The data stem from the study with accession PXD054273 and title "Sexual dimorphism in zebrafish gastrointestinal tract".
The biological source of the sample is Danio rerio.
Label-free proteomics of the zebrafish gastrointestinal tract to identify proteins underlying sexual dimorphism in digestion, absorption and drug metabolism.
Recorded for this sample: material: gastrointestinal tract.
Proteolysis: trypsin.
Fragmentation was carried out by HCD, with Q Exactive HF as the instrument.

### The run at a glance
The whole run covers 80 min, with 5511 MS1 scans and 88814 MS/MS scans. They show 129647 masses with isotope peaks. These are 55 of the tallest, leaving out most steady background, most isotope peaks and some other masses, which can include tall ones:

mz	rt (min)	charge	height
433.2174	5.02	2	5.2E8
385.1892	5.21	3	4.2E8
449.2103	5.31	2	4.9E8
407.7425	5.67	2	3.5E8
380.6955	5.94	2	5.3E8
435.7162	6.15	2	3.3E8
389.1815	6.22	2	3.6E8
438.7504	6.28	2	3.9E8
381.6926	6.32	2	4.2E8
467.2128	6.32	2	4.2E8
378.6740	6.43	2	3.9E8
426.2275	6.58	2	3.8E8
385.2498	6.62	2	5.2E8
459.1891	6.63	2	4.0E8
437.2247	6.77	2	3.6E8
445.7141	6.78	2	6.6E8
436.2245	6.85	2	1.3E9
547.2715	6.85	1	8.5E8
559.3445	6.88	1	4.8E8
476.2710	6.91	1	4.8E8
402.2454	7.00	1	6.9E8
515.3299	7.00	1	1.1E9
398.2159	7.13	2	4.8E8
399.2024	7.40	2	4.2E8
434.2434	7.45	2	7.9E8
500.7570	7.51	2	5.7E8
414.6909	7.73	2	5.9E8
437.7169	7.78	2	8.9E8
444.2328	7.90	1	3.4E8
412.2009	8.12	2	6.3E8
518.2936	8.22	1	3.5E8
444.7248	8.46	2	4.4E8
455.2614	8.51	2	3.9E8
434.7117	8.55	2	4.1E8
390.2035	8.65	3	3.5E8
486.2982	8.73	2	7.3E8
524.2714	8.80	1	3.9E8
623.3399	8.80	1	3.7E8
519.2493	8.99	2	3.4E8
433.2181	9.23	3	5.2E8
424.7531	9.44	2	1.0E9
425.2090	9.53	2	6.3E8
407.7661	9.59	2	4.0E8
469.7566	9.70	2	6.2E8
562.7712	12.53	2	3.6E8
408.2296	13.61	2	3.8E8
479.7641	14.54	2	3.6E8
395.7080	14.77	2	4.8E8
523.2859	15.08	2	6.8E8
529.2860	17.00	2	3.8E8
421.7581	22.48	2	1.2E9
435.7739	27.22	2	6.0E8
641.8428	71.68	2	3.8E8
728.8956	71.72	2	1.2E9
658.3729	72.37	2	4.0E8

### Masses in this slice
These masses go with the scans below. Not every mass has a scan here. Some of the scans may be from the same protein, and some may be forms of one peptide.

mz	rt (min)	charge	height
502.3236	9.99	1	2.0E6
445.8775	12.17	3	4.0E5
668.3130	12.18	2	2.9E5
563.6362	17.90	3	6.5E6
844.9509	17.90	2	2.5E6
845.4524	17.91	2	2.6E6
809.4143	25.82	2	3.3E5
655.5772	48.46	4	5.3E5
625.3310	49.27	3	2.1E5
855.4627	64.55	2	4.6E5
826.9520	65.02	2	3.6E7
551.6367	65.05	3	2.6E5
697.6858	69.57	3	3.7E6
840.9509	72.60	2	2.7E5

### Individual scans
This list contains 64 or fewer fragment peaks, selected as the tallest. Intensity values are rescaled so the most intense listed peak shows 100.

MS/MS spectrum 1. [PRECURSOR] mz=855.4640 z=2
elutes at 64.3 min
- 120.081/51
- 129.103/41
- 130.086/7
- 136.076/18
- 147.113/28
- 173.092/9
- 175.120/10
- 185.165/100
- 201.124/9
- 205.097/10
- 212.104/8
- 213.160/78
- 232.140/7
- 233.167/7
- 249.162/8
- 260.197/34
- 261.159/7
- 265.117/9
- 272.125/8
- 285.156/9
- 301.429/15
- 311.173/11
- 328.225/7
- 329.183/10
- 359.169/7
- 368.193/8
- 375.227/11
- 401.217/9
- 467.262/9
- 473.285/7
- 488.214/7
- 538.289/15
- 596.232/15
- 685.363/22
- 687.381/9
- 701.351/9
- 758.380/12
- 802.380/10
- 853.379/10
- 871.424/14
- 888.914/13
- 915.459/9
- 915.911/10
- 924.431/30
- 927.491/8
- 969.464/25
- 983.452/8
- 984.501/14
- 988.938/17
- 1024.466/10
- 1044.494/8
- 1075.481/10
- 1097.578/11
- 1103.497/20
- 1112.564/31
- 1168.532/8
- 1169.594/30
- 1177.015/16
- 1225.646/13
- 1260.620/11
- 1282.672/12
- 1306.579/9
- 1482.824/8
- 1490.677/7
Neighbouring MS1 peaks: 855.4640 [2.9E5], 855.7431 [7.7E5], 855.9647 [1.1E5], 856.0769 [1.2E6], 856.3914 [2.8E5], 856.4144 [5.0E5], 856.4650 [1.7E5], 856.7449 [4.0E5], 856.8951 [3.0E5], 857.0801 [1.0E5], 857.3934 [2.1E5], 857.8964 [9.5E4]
Matches:
1) VQTVLGQIE(cam)PDQLGR, probability 70%
2) none of these, probability 30%
From: N-acetyltaurine hydrolase (pter, Q0P3Z2), if the peptide is right
Peak assignments: y1 = 175.120 | y2 = 232.140 | y4 = 473.285 | y6 = 685.363 | y7 = 871.424 | y8 = 984.501 | y9 = 1112.564 | y10 = 1169.594 | y11 = 1282.672 | b3 = 329.183 | b3-H2O = 311.173

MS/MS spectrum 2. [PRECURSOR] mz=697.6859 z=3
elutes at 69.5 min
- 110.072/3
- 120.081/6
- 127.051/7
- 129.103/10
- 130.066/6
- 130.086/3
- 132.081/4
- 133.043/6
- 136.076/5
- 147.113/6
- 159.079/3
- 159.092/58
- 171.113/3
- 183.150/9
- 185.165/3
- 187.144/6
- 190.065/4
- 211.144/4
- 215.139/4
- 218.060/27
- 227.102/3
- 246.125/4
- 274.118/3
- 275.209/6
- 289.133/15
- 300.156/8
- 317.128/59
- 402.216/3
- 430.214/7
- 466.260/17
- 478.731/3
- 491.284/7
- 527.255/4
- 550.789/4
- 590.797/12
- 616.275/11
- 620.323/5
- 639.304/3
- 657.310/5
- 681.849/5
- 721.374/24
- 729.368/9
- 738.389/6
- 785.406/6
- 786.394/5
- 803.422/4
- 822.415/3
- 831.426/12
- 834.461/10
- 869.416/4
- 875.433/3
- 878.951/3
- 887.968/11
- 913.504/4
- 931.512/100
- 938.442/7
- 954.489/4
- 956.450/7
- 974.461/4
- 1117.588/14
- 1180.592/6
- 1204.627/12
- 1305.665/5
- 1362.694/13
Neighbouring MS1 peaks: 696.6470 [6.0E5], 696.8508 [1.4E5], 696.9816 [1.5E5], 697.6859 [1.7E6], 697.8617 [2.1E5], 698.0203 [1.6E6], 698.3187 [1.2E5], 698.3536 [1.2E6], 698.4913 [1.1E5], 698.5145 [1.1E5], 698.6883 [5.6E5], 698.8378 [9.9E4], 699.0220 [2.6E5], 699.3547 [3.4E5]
Matches:
1) C(cam)GVIGEIGTSWPITESEKK, probability 99%
From: N-acetyltaurine hydrolase (pter, Q0P3Z2)
Peak assignments: y1 = 147.113 | y2 = 275.209 | y4 = 491.284 | y5 = 620.323 | y6 = 721.374 | y7 = 834.461 | y8 = 931.512 | y8++ = 466.260 | y9 = 1117.588 | y10 = 1204.627 | y11 = 1305.665 | y12 = 1362.694 | y12++ = 681.849 | y13++ = 738.389 | y15++ = 831.426 | y16++ = 887.968 | b2 = 218.060 | b3 = 317.128 | b4 = 430.214 | b6 = 616.275 | b7 = 729.368 | b8 = 786.394 | b10 = 974.461 | y1-H2O = 129.103 | y1-NH3 = 130.086 | y8-H2O = 913.504 | y9-NH3++ = 550.789 | y15-H2O++ = 822.415 | y16-H2O++ = 878.951 | b9-H2O = 869.416 | b10-H2O = 956.450 | a1 = 133.043 | a2 = 190.065 | a3 = 289.133 | a4 = 402.216 | internal GT = 159.079 | internal IG = 171.113 | internal PI-CO = 183.150 | internal IT-CO = 187.144 | internal PI = 211.144 | internal IT = 215.139 | internal SW-CO = 246.125 | internal SW = 274.118 | internal IGE = 300.156 | internal PITESE = 657.310 | W immonium = 159.092

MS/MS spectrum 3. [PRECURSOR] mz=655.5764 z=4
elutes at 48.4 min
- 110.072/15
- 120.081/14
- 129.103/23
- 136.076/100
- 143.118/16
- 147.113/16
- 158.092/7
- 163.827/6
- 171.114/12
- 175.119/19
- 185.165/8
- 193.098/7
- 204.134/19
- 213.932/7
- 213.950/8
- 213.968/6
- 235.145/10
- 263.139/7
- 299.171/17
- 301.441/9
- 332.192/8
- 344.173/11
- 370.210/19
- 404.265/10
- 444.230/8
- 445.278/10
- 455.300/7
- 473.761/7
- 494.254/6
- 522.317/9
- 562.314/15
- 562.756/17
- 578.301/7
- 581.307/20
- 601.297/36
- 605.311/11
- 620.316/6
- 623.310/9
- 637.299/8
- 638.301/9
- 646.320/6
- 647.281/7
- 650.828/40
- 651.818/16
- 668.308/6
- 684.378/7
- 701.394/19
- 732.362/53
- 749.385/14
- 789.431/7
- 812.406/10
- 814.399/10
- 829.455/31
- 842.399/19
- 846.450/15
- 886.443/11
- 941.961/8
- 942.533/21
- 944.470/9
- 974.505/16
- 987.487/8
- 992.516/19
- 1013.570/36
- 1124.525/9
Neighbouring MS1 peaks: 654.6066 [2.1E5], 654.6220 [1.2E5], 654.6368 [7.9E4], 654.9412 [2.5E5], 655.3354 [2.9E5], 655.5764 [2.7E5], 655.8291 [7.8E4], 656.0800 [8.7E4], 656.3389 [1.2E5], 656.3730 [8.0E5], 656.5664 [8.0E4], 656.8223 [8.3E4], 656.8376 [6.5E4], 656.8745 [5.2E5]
Matches:
1) ETGVHVIAGAGYYVDVTHSEETRK at M+1, probability 99%
From: N-acetyltaurine hydrolase (pter, Q0P3Z2)
Peak assignments: y1 = 147.113 | y3 = 404.265 | y6 = 749.385 | y7 = 886.443 | y8 = 987.487 | y8++ = 494.254 | y10++ = 601.297 | y11++ = 650.828 | y12++ = 732.362 | y14++ = 842.399 | y17++ = 941.961 | b6 = 623.310 | b11 = 992.516 | b12++ = 578.301 | y1-H2O = 129.103 | b6-H2O = 605.311 | b8-H2O = 789.431 | b9-H2O = 846.450 | b11-H2O = 974.505 | internal YV-CO = 235.145 | internal YV = 263.139 | H immonium = 110.072 | Y immonium = 136.076

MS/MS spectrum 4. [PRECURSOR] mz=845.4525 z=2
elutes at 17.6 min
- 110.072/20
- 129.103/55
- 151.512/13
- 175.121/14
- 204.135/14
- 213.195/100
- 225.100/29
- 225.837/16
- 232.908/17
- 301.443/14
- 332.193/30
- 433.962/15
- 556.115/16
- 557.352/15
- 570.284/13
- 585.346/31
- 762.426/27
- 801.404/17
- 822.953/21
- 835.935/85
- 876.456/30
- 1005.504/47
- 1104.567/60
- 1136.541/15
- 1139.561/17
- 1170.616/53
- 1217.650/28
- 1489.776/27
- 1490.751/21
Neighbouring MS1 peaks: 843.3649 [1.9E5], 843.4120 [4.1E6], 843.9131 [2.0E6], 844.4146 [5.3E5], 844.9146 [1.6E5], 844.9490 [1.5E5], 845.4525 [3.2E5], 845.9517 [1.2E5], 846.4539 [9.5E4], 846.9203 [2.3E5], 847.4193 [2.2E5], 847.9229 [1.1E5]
Matches:
1) KAGGGTIVENTTTGINR at M+1, probability 90%
From: N-acetyltaurine hydrolase (pter, Q0P3Z2)
Peak assignments: y1 = 175.121 | y7 = 762.426 | y8 = 876.456 | y9 = 1005.504 | y10 = 1104.567 | y11 = 1217.650 | y15 = 1489.776 | b7 = 585.346 | p-H2O++ = 835.935

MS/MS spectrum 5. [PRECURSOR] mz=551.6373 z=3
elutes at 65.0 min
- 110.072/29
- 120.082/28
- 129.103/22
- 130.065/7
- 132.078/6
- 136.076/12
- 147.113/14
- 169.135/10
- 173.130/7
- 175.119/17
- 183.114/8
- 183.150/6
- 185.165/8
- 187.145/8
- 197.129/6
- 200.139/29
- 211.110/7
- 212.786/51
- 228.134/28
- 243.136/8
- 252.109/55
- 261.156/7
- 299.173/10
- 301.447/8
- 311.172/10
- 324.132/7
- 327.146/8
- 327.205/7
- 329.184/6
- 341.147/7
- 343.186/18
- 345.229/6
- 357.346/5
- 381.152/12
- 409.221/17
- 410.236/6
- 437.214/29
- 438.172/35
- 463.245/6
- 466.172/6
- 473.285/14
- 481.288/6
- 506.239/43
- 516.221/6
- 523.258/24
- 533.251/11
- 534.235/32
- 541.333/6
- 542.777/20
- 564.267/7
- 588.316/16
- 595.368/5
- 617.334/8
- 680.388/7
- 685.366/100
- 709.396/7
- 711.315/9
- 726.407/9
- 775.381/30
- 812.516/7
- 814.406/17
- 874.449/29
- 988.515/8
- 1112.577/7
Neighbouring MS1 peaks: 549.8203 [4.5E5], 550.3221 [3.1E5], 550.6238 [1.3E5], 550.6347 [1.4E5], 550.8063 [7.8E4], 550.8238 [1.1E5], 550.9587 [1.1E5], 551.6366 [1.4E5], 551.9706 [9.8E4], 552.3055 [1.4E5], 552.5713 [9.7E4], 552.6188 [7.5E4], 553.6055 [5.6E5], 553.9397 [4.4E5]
Matches:
1) VQTVLGQIEPDQLGR, probability 99%
From: N-acetyltaurine hydrolase (pter, Q0P3Z2)
Peak assignments: y1 = 175.119 | y3 = 345.229 | y4 = 473.285 | y5 = 588.316 | y6 = 685.366 | y6++ = 343.186 | y7 = 814.406 | y10 = 1112.577 | b2 = 228.134 | b3 = 329.184 | b5 = 541.333 | b7 = 726.407 | b2-NH3 = 211.110 | b3-H2O = 311.172 | b4-H2O = 410.236 | b7-NH3 = 709.396 | a2 = 200.139 | internal LGQ = 299.173 | internal PDQ = 341.147

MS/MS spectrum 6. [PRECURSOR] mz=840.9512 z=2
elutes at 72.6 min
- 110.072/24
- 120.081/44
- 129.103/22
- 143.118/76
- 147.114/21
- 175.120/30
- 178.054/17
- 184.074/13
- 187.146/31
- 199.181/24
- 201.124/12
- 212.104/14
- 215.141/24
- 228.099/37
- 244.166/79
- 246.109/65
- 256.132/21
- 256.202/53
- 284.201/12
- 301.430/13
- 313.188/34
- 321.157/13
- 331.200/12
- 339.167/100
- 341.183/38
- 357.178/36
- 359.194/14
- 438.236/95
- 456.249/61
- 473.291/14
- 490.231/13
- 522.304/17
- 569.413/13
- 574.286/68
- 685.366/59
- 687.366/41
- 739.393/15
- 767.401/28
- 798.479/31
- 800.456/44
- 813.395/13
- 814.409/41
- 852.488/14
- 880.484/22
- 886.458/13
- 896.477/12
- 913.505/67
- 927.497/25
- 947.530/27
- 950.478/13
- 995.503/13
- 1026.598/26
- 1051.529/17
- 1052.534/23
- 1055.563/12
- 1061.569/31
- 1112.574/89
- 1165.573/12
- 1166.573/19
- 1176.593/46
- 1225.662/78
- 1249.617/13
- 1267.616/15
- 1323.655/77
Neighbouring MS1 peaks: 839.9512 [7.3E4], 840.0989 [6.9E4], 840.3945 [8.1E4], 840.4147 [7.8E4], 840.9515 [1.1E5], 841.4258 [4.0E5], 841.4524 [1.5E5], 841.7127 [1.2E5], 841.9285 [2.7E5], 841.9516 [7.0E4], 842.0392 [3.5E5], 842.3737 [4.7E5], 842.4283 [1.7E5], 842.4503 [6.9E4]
Relative to scan 5, this peptide measures about 28.00 Da heavier. The peaks in common include that scan's y1, y4, y6, y7 and y10. Moved by the same mass: scan 5's b2 to 256.132, b3 to 357.178.
Matches:
1) (fo)-VQTVLGQIEPDQLGR, probability 90%
From: N-acetyltaurine hydrolase (pter, Q0P3Z2)
Peak assignments: y1 = 175.120 | y4 = 473.291 | y6 = 685.366 | y7 = 814.409 | y8 = 927.497 | y9 = 1055.563 | y10 = 1112.574 | y11 = 1225.662 | b2 = 256.132 | b3 = 357.178 | b4 = 456.249 | b3-H2O = 339.167 | b4-H2O = 438.236

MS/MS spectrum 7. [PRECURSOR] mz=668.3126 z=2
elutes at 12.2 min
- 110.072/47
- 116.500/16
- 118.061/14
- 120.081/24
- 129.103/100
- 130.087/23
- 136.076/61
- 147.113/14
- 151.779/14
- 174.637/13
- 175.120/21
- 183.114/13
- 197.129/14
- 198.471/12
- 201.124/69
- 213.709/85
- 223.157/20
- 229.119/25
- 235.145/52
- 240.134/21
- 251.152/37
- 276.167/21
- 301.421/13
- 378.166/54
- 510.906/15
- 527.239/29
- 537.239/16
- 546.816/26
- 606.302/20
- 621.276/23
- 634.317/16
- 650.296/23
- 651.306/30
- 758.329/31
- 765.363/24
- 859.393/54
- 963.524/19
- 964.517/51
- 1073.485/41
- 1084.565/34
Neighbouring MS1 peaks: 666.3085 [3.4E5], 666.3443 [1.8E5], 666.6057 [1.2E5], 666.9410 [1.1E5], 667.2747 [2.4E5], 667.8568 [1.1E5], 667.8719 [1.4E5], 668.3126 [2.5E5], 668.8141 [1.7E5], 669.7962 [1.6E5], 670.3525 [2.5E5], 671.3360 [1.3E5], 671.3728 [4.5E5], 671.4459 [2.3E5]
Matches:
1) YVDVTHSEETR, probability 99%
From: N-acetyltaurine hydrolase (pter, Q0P3Z2)
Peak assignments: y1 = 175.120 | y2 = 276.167 | y5 = 621.276 | y6 = 758.329 | y7 = 859.393 | y9 = 1073.485 | y9++ = 537.239 | b3 = 378.166 | a2 = 235.145 | H immonium = 110.072 | Y immonium = 136.076

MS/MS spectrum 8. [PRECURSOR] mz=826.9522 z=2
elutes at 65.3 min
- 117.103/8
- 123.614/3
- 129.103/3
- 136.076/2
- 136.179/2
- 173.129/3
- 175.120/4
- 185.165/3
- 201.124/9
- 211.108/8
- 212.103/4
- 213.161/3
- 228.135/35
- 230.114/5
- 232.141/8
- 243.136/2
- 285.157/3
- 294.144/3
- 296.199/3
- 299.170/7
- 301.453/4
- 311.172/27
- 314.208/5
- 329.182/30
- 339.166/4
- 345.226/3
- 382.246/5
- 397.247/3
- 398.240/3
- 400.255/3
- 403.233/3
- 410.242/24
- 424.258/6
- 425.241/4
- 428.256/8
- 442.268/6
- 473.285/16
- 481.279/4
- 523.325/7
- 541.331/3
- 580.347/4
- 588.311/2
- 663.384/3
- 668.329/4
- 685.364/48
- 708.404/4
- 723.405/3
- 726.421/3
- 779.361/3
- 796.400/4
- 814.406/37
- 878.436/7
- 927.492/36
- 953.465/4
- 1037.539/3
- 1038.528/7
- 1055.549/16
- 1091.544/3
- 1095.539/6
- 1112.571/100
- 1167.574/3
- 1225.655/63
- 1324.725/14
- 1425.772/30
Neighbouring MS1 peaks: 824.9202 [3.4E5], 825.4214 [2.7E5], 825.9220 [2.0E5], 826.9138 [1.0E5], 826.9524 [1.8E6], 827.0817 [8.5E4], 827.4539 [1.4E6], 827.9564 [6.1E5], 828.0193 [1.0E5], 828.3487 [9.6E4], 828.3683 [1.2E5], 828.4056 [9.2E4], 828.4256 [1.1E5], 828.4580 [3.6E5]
Same neutral mass as scan 5, at another charge and at about the same time. The peaks in common include that scan's b7, y1, y3, y4, y5, y6, y7 and y10.
Matches:
1) VQTVLGQIEPDQLGR, probability 99%
From: N-acetyltaurine hydrolase (pter, Q0P3Z2)
Peak assignments: y1 = 175.120 | y2 = 232.141 | y3 = 345.226 | y4 = 473.285 | y5 = 588.311 | y6 = 685.364 | y7 = 814.406 | y8 = 927.492 | y9 = 1055.549 | y10 = 1112.571 | y11 = 1225.655 | y12 = 1324.725 | y13 = 1425.772 | b2 = 228.135 | b3 = 329.182 | b4 = 428.256 | b5 = 541.331 | b7 = 726.421 | y7-H2O = 796.400 | y9-H2O = 1037.539 | y9-NH3 = 1038.528 | y10-NH3 = 1095.539 | b2-NH3 = 211.108 | b3-H2O = 311.172 | b4-H2O = 410.242 | b5-H2O = 523.325 | b6-H2O = 580.347 | b7-H2O = 708.404 | a4 = 400.255 | internal TV-CO = 173.129 | internal VL-CO = 185.165 | internal TV = 201.124 | internal QT-H2O = 212.103 | internal VL = 213.161 | internal QT = 230.114 | internal IE = 243.136 | internal TVL-H2O = 296.199 | internal LGQ = 299.170 | internal TVL = 314.208 | internal VLGQ = 398.240 | internal QTVL = 442.268

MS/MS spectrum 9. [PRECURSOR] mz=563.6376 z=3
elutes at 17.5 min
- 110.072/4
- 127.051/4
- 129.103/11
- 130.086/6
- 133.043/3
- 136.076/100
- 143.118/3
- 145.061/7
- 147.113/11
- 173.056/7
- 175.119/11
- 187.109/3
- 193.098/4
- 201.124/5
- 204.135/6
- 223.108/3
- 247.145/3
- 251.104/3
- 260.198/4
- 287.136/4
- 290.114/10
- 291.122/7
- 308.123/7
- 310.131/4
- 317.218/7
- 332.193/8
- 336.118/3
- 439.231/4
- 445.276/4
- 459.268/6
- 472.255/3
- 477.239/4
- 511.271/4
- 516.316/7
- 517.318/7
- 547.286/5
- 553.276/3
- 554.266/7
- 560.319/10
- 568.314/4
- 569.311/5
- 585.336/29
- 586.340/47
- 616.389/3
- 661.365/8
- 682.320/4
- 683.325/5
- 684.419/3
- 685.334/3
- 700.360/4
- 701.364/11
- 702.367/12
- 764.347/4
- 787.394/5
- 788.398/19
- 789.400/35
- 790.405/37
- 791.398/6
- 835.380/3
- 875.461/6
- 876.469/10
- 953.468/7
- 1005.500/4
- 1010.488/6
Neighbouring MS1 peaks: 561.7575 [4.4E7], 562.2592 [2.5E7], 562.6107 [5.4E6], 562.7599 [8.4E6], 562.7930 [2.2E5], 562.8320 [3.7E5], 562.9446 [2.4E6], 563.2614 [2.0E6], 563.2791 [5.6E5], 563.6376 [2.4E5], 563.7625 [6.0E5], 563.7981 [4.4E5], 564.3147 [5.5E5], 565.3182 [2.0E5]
Matches:
1) KAGGGTIVENTTTGINR, probability 90%
From: N-acetyltaurine hydrolase (pter, Q0P3Z2)
Peak assignments: y1 = 175.119 | y4 = 459.268 | y5 = 560.319 | y6 = 661.365 | y8 = 876.469 | y9 = 1005.500 | b6 = 472.255 | b7 = 585.336 | b7-NH3 = 568.314

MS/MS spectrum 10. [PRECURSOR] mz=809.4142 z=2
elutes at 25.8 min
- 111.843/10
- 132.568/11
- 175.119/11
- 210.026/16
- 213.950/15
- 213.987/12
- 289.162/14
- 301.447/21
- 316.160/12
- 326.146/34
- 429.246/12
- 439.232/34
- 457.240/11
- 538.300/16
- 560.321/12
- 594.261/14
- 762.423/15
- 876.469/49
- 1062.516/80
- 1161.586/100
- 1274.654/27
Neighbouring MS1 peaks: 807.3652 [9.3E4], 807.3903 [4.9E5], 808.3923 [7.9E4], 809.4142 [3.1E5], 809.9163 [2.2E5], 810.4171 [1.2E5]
Matches:
1) AGGGTIVE(cam)NTTTGINR, probability 75%
2) none of these, probability 25%
From: N-acetyltaurine hydrolase (pter, Q0P3Z2), if the peptide is right
Peak assignments: y1 = 175.119 | y2 = 289.162 | y5 = 560.321 | y9 = 1062.516 | y10 = 1161.586 | y11 = 1274.654 | b6 = 457.240 | b5-H2O = 326.146 | b6-H2O = 439.232 | b7-H2O = 538.300 | a6 = 429.246

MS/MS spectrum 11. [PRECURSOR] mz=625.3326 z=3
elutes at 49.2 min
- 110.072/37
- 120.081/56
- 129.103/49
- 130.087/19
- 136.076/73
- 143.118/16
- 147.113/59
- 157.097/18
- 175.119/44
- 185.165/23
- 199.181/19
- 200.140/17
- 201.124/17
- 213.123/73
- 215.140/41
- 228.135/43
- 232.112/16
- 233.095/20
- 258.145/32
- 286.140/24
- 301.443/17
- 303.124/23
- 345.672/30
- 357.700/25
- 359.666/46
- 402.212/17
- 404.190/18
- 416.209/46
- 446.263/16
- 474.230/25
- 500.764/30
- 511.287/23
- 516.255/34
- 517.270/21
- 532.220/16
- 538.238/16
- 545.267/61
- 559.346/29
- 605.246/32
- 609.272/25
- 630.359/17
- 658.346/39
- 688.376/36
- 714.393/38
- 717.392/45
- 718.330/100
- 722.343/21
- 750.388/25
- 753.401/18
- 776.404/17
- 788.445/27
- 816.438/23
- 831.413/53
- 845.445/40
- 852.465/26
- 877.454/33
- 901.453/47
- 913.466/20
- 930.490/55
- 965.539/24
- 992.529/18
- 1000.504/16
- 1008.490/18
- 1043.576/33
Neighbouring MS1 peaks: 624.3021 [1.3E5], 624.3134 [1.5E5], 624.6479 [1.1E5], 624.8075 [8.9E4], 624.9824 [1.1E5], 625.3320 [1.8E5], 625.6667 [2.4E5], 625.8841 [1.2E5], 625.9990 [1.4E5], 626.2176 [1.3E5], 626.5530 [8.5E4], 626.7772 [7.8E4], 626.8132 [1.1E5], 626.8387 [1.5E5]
Matches:
1) SHHENLLLNQELEAVK, probability 99%
From: N-acetyltaurine hydrolase (pter, Q0P3Z2)
Peak assignments: y1 = 147.113 | y4 = 446.263 | y5 = 559.346 | y7 = 816.438 | y8 = 930.490 | y9 = 1043.576 | b5 = 605.246 | b5++ = 303.124 | b6 = 718.330 | b6++ = 359.666 | b7 = 831.413 | b7++ = 416.209 | y1-H2O = 129.103 | y1-NH3 = 130.087 | y8-NH3 = 913.466 | H immonium = 110.072

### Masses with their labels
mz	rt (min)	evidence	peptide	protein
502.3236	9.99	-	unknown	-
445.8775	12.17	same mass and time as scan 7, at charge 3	YVDVTHSEETR	pter
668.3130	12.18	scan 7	YVDVTHSEETR	pter
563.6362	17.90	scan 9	KAGGGTIVENTTTGINR	pter
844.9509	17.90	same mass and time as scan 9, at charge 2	KAGGGTIVENTTTGINR	pter
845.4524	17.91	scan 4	KAGGGTIVENTTTGINR at M+1	pter
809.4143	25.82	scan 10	AGGGTIVE(cam)NTTTGINR (uncertain)	pter, if the peptide is right
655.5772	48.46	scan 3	ETGVHVIAGAGYYVDVTHSEETRK at M+1	pter
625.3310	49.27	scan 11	SHHENLLLNQELEAVK	pter
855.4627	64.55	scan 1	VQTVLGQIE(cam)PDQLGR (uncertain)	pter, if the peptide is right
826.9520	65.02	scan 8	VQTVLGQIEPDQLGR	pter
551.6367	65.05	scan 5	VQTVLGQIEPDQLGR	pter
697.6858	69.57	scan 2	C(cam)GVIGEIGTSWPITESEKK	pter
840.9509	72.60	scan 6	(fo)-VQTVLGQIEPDQLGR	pter

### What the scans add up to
- Scans 2, 3, 4, 5, 6, 7, 8, 9 and 11: 6 peptides of N-acetyltaurine hydrolase (pter, Q0P3Z2). These scans cover residues 8-22, 66-81, 89-105, 116-139 and 164-182 of its 349 residues. Scans 1 and 10 may belong here too.